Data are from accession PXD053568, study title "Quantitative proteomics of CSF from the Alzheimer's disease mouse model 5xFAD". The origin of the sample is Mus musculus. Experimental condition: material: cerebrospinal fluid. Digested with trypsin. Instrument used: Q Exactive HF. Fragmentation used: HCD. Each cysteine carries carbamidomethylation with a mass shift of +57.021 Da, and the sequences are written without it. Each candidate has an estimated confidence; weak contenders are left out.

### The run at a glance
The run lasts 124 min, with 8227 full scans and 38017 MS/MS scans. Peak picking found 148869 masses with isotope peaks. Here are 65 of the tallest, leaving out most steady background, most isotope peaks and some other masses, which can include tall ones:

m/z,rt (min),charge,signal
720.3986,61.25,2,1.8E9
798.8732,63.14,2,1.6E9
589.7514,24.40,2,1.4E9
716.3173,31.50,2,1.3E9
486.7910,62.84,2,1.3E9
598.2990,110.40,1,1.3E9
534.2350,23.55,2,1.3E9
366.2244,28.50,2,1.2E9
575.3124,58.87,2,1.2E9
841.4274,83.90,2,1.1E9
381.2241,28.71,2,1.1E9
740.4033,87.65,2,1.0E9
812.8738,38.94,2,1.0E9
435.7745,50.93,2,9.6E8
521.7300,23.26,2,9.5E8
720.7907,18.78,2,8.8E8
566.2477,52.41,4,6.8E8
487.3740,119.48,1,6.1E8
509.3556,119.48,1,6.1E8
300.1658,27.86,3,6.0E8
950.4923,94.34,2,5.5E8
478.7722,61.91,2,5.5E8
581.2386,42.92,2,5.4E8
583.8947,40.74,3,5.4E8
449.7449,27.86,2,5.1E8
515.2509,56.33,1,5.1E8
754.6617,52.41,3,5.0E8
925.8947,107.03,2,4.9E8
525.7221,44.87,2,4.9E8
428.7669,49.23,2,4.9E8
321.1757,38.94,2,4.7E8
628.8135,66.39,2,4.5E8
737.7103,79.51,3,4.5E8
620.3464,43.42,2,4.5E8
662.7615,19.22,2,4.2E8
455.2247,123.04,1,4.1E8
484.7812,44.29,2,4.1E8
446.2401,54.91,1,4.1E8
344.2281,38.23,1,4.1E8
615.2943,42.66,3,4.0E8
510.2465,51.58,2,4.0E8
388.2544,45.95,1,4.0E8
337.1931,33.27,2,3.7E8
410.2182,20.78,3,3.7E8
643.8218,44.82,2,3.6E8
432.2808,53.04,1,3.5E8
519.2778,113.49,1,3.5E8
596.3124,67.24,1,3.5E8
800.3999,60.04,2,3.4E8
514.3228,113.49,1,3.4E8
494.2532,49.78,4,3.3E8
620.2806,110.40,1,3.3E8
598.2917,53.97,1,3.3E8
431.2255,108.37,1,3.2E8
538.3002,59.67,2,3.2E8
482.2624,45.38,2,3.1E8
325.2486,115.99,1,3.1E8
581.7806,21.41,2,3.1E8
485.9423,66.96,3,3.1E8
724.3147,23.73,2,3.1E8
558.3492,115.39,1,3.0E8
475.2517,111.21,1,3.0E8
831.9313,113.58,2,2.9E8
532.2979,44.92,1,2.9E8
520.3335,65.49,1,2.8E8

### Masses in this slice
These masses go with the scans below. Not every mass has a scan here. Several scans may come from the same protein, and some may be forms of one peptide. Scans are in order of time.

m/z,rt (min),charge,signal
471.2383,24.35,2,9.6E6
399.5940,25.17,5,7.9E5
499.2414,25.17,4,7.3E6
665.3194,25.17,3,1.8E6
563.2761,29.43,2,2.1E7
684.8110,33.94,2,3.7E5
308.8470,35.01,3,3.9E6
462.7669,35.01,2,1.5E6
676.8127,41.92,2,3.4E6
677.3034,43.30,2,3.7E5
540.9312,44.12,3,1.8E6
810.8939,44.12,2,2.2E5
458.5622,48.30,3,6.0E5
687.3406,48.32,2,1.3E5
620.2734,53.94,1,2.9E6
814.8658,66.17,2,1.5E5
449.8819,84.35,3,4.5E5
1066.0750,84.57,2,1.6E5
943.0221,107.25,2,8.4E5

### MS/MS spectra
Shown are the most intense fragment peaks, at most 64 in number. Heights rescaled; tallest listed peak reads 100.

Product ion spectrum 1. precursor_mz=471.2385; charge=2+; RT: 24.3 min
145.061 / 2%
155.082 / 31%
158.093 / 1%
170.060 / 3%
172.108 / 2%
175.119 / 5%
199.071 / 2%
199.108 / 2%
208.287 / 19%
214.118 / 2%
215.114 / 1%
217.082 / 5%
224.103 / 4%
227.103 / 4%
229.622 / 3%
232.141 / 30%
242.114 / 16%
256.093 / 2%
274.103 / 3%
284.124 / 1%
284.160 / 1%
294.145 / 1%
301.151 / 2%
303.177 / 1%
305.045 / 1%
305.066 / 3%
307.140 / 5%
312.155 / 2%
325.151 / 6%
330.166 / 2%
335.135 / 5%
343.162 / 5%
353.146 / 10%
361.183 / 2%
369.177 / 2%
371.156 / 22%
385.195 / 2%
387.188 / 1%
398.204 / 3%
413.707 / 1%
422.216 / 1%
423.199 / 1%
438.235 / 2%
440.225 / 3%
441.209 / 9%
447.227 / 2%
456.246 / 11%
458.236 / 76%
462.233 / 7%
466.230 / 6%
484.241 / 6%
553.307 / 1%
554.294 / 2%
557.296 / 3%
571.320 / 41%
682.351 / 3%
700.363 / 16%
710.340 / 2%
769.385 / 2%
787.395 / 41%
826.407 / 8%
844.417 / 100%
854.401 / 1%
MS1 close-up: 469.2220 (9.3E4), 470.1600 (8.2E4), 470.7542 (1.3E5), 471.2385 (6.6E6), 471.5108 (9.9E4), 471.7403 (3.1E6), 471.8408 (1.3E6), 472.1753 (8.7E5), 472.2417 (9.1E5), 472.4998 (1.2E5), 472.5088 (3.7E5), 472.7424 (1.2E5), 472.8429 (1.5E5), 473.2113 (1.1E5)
Fragment ions: {"int GS": 145.06, "b2": 155.08, "y1-NH3": 158.09, "y1": 175.12, "int SE-H2O": 199.07, "int PE-CO": 199.11, "a3": 214.12, "y2-NH3": 215.11, "int SE": 217.08, "b3-H2O": 224.10, "int PE": 227.10, "y4^2": 229.62, "y2": 232.14, "b3": 242.11, "int GSE-H2O": 256.09, "int GSE": 274.10, "int PEG": 284.12, "int SEL-H2O": 312.16, "int SEL": 330.17, "a4": 343.16, "b4-H2O": 353.15, "y3": 361.18, "b4": 371.16, "y7-H2O^2": 385.20, "int GSEL": 387.19, "y8-H2O^2": 413.71, "y4-H2O": 440.23, "y4-NH3": 441.21, "a5": 456.25, "y4": 458.24, "prec-H2O^2": 462.23, "b5-H2O": 466.23, "b5": 484.24, "y5-H2O": 553.31, "y5-NH3": 554.29, "y5": 571.32, "y6-H2O": 682.35, "y6": 700.36, "b7": 710.34, "y7-H2O": 769.39, "y7": 787.40, "y8-H2O": 826.41, "y8": 844.42}
Leading candidate: PGSELPEGR, probability 99%
Source protein: Neural cell adhesion molecule L1-like protein (Chl1, P70232)

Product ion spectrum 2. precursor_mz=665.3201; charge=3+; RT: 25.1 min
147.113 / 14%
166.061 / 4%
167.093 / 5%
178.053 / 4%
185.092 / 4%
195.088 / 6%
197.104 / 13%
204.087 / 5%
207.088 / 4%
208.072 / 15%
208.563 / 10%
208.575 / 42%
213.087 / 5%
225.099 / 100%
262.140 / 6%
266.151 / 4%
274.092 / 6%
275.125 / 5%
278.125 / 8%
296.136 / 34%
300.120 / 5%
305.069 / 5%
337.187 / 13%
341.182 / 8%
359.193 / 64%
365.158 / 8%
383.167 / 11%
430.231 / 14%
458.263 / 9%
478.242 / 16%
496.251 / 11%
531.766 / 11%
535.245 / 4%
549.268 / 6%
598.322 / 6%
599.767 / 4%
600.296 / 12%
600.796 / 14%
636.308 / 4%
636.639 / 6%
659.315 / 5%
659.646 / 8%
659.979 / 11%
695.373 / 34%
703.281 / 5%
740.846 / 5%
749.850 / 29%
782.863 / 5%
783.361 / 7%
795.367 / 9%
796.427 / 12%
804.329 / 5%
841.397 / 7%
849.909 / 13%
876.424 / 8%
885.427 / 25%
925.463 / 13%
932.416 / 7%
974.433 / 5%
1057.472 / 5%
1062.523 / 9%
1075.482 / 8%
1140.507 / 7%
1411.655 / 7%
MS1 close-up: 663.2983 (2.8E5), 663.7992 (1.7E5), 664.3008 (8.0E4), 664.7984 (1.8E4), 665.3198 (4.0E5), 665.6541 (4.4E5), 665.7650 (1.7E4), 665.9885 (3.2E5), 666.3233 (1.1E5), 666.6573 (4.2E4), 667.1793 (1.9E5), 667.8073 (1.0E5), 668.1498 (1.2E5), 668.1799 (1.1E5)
Fragment ions: {"y1": 147.11, "int PS": 185.09, "a2": 197.10, "b2-H2O": 207.09, "int PD": 213.09, "b2": 225.10, "y2": 262.14, "int PPA": 266.15, "int HH": 275.13, "b3-H2O": 278.13, "b3": 296.14, "int PSD": 300.12, "int PPAA": 337.19, "y3-H2O": 341.18, "y3": 359.19, "b4-H2O": 365.16, "b4": 383.17, "y4": 430.23, "b5-H2O": 478.24, "b5": 496.25, "y10^2": 531.77, "b10^2": 535.25, "int PPAAPD": 549.27, "y6": 598.32, "b11^2": 599.77, "y11^2": 600.30, "y11^2 iso1": 600.80, "y18^3": 636.31, "y18^3 iso1": 636.64, "prec-H2O^3": 659.32, "prec-NH3^3": 659.65, "prec-NH3^3 iso1": 659.98, "y7": 695.37, "int PSDHHE": 703.28, "y14-H2O^2": 740.85, "y14^2": 749.85, "b15^2": 782.86, "b15^2 iso1": 783.36, "b8": 795.37, "y8": 796.43, "y16-NH3^2": 841.40, "y16^2": 849.91, "y17-H2O^2": 876.42, "y17^2": 885.43, "y9": 925.46, "b9": 932.42, "y10": 1062.52}
Leading candidate: SHASLPSDHHETPPAAPDK, probability 99%
Source protein: Neural cell adhesion molecule L1-like protein (Chl1, P70232)

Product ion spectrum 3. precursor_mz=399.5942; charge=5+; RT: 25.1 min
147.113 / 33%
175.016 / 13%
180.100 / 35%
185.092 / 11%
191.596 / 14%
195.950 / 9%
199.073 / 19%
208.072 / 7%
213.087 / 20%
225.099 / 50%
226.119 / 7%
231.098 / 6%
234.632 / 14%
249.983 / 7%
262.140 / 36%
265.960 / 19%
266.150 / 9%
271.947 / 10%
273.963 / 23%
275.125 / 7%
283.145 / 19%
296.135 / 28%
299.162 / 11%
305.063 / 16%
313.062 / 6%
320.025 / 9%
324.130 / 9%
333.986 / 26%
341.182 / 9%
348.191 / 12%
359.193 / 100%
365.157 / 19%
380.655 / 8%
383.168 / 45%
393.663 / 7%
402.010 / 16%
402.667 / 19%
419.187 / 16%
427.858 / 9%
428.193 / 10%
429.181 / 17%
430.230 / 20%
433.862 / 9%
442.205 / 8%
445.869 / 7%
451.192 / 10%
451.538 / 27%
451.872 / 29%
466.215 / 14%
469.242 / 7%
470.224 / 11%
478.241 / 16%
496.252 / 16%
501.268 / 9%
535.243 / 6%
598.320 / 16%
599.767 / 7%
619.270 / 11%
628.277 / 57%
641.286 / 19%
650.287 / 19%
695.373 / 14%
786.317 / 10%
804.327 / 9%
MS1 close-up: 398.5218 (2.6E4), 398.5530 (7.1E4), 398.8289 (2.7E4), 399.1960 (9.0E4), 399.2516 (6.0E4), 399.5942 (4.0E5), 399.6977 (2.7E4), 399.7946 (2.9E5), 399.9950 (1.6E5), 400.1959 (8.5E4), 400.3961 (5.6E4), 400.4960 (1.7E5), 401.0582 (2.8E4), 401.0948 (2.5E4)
The same neutral mass as scan 2, at another charge and at about the same time. The peaks in common include scan 2's b10^2, b11^2, y1, y2, y3, y4, y6 and y7.
Fragment ions: {"y1": 147.11, "y3^2": 180.10, "int PS": 185.09, "int PD": 213.09, "b2": 225.10, "int ET": 231.10, "y2": 262.14, "int PPA": 266.15, "int HH": 275.13, "b3": 296.14, "y3-H2O": 341.18, "y7^2": 348.19, "y3": 359.19, "b4-H2O": 365.16, "b4": 383.17, "y4": 430.23, "b12^3": 433.86, "b13^3": 466.22, "b5-H2O": 478.24, "b5": 496.25, "y5": 501.27, "b10^2": 535.24, "y6": 598.32, "b11^2": 599.77, "b12-H2O^2": 641.29, "b12^2": 650.29, "y7": 695.37}
Leading candidate: SHASLPSDHHETPPAAPDK, probability 99%
Source protein: Neural cell adhesion molecule L1-like protein (Chl1, P70232)

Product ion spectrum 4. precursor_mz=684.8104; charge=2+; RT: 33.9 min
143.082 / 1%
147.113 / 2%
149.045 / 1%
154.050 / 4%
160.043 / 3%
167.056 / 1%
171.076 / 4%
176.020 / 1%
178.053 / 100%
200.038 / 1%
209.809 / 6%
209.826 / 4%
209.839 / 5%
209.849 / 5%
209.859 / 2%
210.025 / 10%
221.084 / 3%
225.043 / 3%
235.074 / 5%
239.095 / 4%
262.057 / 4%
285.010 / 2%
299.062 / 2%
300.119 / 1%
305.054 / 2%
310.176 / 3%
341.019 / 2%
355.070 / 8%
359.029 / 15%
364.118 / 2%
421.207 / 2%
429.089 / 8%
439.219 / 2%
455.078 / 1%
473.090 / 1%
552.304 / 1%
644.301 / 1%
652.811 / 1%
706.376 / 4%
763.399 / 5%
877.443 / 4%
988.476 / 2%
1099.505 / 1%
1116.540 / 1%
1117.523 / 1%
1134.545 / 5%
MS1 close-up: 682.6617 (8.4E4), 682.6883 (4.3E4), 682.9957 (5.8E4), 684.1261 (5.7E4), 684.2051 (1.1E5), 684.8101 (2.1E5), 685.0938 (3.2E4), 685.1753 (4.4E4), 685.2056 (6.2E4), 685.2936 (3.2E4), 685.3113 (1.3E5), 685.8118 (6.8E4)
Fragment ions: {"y1": 147.11, "b2-CH4SO": 171.08, "b2": 235.07, "b3-CH4SO": 300.12, "y2": 310.18, "b3": 364.12, "y3-H2O": 421.21, "y3": 439.22, "y4": 552.30, "prec-CH4SO^2": 652.81, "y6": 706.38, "y7": 763.40, "y8": 877.44, "y9-NH3": 988.48, "y10-H2O": 1116.54, "y10-NH3": 1117.52, "y10": 1134.55}
Leading candidate: SM(+15.99)EQNGPGLEYK, probability 99%
Source protein: Neural cell adhesion molecule L1-like protein (Chl1, P70232)

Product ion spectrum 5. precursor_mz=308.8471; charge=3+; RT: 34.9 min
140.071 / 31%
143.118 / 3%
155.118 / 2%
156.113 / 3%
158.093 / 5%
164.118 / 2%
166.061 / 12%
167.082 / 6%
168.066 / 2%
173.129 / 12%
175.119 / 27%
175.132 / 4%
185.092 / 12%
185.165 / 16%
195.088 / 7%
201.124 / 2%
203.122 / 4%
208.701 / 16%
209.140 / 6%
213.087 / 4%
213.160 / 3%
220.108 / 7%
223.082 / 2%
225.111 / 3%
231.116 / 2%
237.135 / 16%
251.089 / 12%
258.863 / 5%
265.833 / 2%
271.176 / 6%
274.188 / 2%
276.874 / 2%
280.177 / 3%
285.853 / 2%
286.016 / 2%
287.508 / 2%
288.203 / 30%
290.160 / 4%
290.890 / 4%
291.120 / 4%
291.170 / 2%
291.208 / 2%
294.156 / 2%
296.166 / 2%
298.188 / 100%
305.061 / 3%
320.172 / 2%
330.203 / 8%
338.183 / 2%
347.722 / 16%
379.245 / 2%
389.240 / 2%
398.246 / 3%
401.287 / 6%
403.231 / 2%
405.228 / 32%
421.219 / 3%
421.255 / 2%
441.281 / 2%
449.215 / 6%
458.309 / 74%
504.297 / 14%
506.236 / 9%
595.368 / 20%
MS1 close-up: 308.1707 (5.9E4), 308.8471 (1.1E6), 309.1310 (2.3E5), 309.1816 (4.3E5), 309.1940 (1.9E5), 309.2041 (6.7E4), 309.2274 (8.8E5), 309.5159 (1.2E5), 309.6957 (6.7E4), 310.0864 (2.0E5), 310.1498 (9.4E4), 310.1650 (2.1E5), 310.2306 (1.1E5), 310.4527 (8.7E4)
Fragment ions: {"y1-NH3": 158.09, "int TV-CO": 173.13, "y1": 175.12, "int HG": 195.09, "int TV": 201.12, "int VH-CO": 209.14, "b2-H2O": 213.09, "b4-H2O^2": 225.11, "int VH": 237.14, "y7^3": 265.83, "y2-NH3": 271.18, "y2": 288.20, "int VHG": 294.16, "y5^2": 298.19, "int TVH-H2O": 320.17, "int TVH": 338.18, "y6^2": 347.72, "y7-H2O^2": 389.24, "y7^2": 398.25, "y3": 401.29, "int HGLL": 421.26, "y4-NH3": 441.28, "b4-H2O": 449.22, "y4": 458.31, "b5-H2O": 506.24, "y5": 595.37}
Leading candidate: ETVHGLLR, probability 99%
Source protein: Neural cell adhesion molecule L1-like protein (Chl1, P70232)

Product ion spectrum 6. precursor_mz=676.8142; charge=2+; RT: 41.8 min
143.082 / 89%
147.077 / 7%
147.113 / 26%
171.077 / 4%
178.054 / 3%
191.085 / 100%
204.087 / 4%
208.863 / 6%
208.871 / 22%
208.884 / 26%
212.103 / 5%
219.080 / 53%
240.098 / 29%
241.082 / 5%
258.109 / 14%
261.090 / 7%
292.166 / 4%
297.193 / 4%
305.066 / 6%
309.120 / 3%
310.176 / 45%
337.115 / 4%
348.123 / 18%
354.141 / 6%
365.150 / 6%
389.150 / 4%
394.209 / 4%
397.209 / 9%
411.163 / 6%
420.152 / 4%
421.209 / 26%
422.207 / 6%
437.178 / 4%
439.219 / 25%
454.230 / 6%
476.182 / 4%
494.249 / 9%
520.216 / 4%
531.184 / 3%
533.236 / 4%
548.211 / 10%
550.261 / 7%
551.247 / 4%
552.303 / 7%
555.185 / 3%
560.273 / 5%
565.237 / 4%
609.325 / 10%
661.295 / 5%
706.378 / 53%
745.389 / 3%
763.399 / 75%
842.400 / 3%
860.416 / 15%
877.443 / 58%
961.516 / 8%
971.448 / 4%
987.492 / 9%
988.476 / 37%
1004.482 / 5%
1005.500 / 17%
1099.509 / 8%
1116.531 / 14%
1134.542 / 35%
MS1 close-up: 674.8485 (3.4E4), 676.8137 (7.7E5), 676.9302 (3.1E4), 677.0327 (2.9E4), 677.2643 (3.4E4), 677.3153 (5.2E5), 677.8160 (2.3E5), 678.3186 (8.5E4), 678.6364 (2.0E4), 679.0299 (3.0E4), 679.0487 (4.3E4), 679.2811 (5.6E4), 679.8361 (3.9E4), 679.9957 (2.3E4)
Against scan 4, this peptide measures about 15.99 Da lighter. Shared peaks include that scan's y1, y2, y3, y4, y6, y7, y8 and y10. Shifted by that mass: scan 4's b2 to 219.08, b3 to 348.12.
Fragment ions: {"y1": 147.11, "a2": 191.09, "int GPG": 212.10, "b2": 219.08, "int EQ-H2O": 240.10, "int EQ": 258.11, "int ME": 261.09, "y2-H2O": 292.17, "y2": 310.18, "b3": 348.12, "int MEQ": 389.15, "int PGLE": 397.21, "y3-H2O": 421.21, "y3": 439.22, "b4": 476.18, "y9-H2O^2": 494.25, "y4": 552.30, "int PGLEY": 560.27, "y5": 609.33, "y6": 706.38, "y7-H2O": 745.39, "y7": 763.40, "y8-NH3": 860.42, "y8": 877.44, "y9-H2O": 987.49, "y9-NH3": 988.48, "y9": 1005.50, "y10-H2O": 1116.53, "y10": 1134.54}
Leading candidate: SMEQNGPGLEYK, probability 99%
Source protein: Neural cell adhesion molecule L1-like protein (Chl1, P70232)

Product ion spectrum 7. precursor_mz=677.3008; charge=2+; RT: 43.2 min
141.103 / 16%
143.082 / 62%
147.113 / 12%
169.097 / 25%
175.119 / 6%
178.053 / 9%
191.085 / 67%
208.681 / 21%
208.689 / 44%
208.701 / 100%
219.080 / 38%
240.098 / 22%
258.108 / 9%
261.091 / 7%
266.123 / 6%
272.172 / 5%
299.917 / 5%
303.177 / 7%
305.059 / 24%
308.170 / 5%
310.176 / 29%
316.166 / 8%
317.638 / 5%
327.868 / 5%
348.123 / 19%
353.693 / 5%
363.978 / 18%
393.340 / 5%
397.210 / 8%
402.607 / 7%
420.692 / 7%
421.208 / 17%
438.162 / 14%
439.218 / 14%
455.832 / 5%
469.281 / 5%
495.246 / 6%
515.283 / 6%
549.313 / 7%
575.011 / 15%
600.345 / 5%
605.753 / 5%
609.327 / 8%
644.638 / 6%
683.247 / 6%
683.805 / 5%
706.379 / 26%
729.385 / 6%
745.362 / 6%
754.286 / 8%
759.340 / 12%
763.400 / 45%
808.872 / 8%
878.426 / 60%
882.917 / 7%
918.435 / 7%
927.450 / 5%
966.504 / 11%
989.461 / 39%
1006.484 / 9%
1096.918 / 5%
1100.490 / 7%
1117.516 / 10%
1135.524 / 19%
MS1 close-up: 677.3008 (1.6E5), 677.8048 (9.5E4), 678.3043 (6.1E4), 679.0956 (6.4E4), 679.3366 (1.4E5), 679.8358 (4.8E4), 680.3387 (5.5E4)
Relative to scan 6, this peptide measures about 0.97 Da heavier. Shared peaks include that scan's b2, b3, y1, y2, y3, y5, y6 and y7. Shifted by that mass: that scan's y8 to 878.43, y9 to 1006.48, y10 to 1135.52.
Fragment ions: {"y1": 147.11, "a2": 191.09, "b2": 219.08, "int EQ-H2O": 240.10, "int EQ": 258.11, "int ME": 261.09, "y2": 310.18, "b3": 348.12, "y6^2": 353.69, "int PGLE": 397.21, "y3-H2O": 421.21, "y3": 439.22, "y5": 609.33, "y6": 706.38, "y7": 763.40, "y8": 878.43, "y9-NH3": 989.46, "y9": 1006.48, "y10-H2O": 1117.52, "y10": 1135.52}
Leading candidate: SMEQN(+0.98)GPGLEYK, probability 90%
Source protein: Neural cell adhesion molecule L1-like protein (Chl1, P70232)

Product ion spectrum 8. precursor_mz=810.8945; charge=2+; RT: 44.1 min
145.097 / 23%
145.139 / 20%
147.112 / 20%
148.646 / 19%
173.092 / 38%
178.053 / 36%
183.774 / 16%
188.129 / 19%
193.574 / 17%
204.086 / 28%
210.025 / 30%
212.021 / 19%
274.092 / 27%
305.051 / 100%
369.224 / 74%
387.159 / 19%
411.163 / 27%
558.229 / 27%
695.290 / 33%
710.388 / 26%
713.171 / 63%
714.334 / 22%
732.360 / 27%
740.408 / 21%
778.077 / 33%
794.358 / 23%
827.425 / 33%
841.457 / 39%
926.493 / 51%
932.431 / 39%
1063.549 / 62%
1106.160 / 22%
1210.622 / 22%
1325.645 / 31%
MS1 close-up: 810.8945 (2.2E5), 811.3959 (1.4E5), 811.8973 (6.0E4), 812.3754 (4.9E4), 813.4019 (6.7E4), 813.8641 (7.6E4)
Fragment ions: {"y3": 369.22, "b4": 411.16, "b5": 558.23, "b6": 695.29, "b7": 794.36, "y7": 827.43, "y8": 926.49, "y9": 1063.55, "y10": 1210.62, "y11": 1325.65}
Leading candidate: ASHDFHVTVEEPPR, probability 90%
Source protein: Neural cell adhesion molecule L1-like protein (Chl1, P70232)

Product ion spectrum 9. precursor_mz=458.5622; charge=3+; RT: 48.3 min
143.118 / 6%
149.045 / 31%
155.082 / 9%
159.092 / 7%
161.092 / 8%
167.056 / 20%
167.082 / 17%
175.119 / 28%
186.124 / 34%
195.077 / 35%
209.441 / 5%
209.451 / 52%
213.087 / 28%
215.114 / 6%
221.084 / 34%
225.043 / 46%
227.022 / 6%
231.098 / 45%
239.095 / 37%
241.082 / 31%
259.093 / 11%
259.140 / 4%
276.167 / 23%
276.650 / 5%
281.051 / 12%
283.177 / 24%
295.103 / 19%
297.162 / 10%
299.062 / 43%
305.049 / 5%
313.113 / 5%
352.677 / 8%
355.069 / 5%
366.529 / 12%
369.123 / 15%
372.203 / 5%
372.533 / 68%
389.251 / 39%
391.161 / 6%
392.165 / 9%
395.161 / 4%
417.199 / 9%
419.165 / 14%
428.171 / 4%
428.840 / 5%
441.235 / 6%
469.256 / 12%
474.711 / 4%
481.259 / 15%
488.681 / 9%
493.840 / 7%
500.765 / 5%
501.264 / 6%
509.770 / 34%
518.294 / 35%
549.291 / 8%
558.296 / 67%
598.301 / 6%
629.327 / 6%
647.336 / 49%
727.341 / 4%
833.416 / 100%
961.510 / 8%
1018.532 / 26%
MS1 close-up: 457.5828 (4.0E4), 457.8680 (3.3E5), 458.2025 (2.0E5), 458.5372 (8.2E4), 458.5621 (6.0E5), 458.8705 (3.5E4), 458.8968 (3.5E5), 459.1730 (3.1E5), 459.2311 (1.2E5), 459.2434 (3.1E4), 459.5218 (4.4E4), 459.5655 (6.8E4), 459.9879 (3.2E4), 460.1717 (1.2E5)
Fragment ions: {"int PG": 155.08, "imm W": 159.09, "y1": 175.12, "y3-H2O^2": 186.12, "a2": 231.10, "b2-H2O": 241.08, "b2": 259.09, "y2-NH3": 259.14, "y2": 276.17, "int PGK": 283.18, "int GKW": 372.20, "y9^3": 372.53, "y3": 389.25, "int PGKW": 469.26, "y7^2": 481.26, "y8-H2O^2": 500.77, "y4-NH3": 501.26, "y8^2": 509.77, "y4": 518.29, "y9-H2O^2": 549.29, "y9^2": 558.30, "int PGKWE": 598.30, "y5-H2O": 629.33, "y5": 647.34, "b6": 727.34, "y6": 833.42, "y7": 961.51, "y8": 1018.53}
Leading candidate: EEPGKWEELTR, probability 99%
Source protein: Neural cell adhesion molecule L1-like protein (Chl1, P70232)

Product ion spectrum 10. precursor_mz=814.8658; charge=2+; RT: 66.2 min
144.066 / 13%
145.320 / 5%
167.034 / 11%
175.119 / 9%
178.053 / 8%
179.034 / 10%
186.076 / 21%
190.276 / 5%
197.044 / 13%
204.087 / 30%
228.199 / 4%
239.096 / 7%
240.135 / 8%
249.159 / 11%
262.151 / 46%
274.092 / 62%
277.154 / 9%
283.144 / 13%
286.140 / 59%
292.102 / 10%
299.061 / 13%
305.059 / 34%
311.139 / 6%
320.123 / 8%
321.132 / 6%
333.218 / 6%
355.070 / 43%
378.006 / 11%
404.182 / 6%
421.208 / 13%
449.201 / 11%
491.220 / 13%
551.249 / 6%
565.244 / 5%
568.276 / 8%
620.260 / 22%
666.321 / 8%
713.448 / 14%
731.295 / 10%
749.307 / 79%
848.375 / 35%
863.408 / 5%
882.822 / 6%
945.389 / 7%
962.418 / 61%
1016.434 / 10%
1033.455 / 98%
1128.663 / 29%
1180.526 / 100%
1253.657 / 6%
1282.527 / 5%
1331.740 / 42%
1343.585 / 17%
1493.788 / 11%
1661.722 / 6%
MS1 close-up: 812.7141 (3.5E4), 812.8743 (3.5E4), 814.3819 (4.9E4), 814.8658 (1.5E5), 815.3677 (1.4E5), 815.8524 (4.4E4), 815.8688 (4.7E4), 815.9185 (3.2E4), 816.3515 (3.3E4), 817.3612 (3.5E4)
Fragment ions: {"y1": 175.12, "int LY-CO": 249.16, "y2": 262.15, "int LY": 277.15, "int YF-CO": 283.14, "b3": 286.14, "int YF": 311.14, "a4": 421.21, "b4": 449.20, "y4": 491.22, "y5": 620.26, "y6-H2O": 731.30, "y6": 749.31, "y7": 848.38, "y8-NH3": 945.39, "y8": 962.42, "y9-NH3": 1016.43, "y9": 1033.46, "y10": 1180.53, "y11": 1343.59}
Leading candidate: GDLYFANVEENDSR, probability 99%
Source protein: Neural cell adhesion molecule L1-like protein (Chl1, P70232)

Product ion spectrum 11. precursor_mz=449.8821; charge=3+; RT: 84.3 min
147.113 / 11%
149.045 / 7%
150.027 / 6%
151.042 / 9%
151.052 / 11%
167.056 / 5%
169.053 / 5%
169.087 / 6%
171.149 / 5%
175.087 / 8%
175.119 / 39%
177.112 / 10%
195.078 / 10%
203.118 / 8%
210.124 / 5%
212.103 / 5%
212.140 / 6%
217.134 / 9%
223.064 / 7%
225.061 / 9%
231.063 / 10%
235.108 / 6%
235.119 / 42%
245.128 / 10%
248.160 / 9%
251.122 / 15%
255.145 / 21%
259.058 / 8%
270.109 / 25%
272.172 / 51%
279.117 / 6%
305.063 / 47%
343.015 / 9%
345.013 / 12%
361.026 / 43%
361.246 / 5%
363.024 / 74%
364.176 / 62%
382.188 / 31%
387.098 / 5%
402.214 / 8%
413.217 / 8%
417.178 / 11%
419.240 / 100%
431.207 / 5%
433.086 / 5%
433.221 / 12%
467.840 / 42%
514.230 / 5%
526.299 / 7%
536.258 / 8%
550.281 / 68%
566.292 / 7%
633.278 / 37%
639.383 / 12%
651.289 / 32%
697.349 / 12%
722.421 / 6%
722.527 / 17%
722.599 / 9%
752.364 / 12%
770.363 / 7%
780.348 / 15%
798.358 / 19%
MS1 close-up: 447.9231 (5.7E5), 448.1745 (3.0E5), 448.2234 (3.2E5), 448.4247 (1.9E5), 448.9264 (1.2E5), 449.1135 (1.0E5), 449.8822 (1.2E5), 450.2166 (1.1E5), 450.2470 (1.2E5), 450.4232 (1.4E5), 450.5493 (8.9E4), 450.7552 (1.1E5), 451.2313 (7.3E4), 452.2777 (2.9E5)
Fragment ions: {"y1": 175.12, "y3^2": 210.12, "int PF-CO": 217.13, "b2": 235.12, "int PF": 245.13, "int FM-CO": 251.12, "y2-NH3": 255.15, "int PGD": 270.11, "y2": 272.17, "int FM": 279.12, "b3-H2O": 364.18, "b3": 382.19, "y3-NH3": 402.21, "int FPGD": 417.18, "y3": 419.24, "int PFPGD": 514.23, "b5": 536.26, "y4": 550.28, "b6-H2O": 633.28, "b6": 651.29, "y5": 697.35, "a7": 770.36, "b7-H2O": 780.35, "b7": 798.36}
Leading candidate: HPFPGDFMFPR, probability 99%
Source protein: Neural cell adhesion molecule L1-like protein (Chl1, P70232)

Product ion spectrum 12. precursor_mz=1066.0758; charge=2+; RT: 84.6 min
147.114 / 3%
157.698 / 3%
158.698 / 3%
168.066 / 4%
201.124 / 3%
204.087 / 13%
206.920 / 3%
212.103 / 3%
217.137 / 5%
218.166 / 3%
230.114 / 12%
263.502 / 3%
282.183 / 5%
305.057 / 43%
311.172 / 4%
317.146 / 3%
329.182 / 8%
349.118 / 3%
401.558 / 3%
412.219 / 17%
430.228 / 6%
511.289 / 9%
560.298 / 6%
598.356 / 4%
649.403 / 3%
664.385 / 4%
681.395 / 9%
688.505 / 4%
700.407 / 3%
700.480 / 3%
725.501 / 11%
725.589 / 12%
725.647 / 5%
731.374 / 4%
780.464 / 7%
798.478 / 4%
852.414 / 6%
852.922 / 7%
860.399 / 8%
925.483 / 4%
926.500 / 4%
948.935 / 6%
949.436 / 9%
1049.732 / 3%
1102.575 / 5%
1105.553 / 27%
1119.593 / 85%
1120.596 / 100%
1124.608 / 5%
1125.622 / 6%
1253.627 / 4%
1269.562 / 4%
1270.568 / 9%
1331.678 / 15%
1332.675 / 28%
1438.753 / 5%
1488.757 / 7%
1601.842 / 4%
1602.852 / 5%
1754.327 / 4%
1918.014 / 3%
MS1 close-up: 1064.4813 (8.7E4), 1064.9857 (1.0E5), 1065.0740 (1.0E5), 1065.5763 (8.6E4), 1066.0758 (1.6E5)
Fragment ions: {"b2-H2O": 212.10, "b2": 230.11, "b3-H2O": 311.17, "b3": 329.18, "b4-H2O": 412.22, "b4": 430.23, "b5-H2O": 511.29, "y10^2": 560.30, "b7-H2O": 681.40, "b8-H2O": 780.46, "b8": 798.48, "y8": 925.48, "y10-NH3": 1102.58, "y10": 1119.59, "y10 iso1": 1120.60, "y12": 1331.68, "y12 iso1": 1332.68}
Leading candidate: TQVTVLGVPDPPGNLHLSER picked at isotope +2, probability 90%
Source protein: Neural cell adhesion molecule L1-like protein (Chl1, P70232)

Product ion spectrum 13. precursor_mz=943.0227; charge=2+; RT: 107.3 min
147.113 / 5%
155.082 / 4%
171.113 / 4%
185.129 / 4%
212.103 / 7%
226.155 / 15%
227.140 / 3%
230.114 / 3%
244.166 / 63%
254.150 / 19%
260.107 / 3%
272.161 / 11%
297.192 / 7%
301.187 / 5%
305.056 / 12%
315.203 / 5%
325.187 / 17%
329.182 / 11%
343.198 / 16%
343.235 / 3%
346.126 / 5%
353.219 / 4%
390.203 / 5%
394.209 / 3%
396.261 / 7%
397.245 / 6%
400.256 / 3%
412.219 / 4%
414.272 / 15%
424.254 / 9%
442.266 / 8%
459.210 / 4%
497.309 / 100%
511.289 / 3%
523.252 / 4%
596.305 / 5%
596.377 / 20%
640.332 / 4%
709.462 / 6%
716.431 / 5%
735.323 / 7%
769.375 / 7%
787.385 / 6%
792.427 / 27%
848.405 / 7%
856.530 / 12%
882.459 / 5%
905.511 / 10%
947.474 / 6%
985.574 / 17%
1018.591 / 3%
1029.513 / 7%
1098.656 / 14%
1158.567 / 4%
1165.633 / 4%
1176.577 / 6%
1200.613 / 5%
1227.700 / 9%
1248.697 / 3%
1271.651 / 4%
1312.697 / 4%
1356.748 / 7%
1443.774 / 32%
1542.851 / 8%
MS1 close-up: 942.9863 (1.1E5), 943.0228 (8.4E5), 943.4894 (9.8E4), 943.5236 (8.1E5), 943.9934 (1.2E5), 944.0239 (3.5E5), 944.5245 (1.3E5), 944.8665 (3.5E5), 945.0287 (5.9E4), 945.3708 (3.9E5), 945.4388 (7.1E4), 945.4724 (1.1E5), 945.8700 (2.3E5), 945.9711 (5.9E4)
Fragment ions: {"y1": 147.11, "int PG": 155.08, "b2": 171.11, "int GTA-H2O": 212.10, "y2-H2O": 226.16, "y2-NH3": 227.14, "int GTA": 230.11, "y2": 244.17, "b3-H2O": 254.15, "b3": 272.16, "a4": 315.20, "b4-H2O": 325.19, "int GTAV": 329.18, "b4": 343.20, "y3": 343.24, "int SEE": 346.13, "int VPGV": 353.22, "int IEF": 390.20, "y4": 400.26, "a5": 414.27, "b5-H2O": 424.25, "b5": 442.27, "int SEEI": 459.21, "y5": 497.31, "b6-H2O": 511.29, "y6": 596.38, "b7-H2O": 640.33, "y7": 709.46, "b8-H2O": 769.38, "b8": 787.39, "y8": 856.53, "b9-H2O": 882.46, "y9": 985.57, "b10": 1029.51, "y10": 1098.66, "b11-H2O": 1158.57, "b11": 1176.58, "y11": 1227.70, "b12-H2O": 1271.65, "y12": 1356.75, "y13": 1443.77, "y14": 1542.85}
Leading candidate: LGTAVSEEIEFIVPGVPK, probability 99%
Source protein: Neural cell adhesion molecule L1-like protein (Chl1, P70232)
Likely co-fragmented peptide: LAMQEFM(+15.99)ILPVGASSFK, charge 2, m/z 942.98; its peaks: b2 185.13, y6 596.31, y8 792.43, y9 905.51, y10 1018.59, y11 1165.63, y12 1312.70

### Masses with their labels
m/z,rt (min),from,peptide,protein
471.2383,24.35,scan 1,PGSELPEGR,Chl1
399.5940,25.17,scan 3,SHASLPSDHHETPPAAPDK,Chl1
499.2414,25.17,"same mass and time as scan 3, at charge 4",SHASLPSDHHETPPAAPDK,Chl1
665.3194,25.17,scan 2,SHASLPSDHHETPPAAPDK,Chl1
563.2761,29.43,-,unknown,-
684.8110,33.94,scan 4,SM(+15.99)EQNGPGLEYK,Chl1
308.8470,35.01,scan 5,ETVHGLLR,Chl1
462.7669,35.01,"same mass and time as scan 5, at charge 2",ETVHGLLR,Chl1
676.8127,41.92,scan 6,SMEQNGPGLEYK,Chl1
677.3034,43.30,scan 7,SMEQN(+0.98)GPGLEYK,Chl1
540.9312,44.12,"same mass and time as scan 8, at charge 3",ASHDFHVTVEEPPR,Chl1
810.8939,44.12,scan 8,ASHDFHVTVEEPPR,Chl1
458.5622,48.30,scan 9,EEPGKWEELTR,Chl1
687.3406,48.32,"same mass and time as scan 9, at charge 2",EEPGKWEELTR,Chl1
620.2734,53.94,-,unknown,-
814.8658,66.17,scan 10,GDLYFANVEENDSR,Chl1
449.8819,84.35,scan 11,HPFPGDFMFPR,Chl1
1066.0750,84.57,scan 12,TQVTVLGVPDPPGNLHLSER picked at isotope +2,Chl1
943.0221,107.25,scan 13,LGTAVSEEIEFIVPGVPK,Chl1

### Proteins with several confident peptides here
- Scans 1, 2, 3, 4, 5, 6, 7, 8, 9, 10, 11, 12 and 13: 10 peptides of Neural cell adhesion molecule L1-like protein (Chl1, P70232). These scans cover residues 115-132, 186-199, 277-285, 319-332, 374-384, 604-623, 654-664, 695-713, 737-748 and 836-843 of its 1209 residues.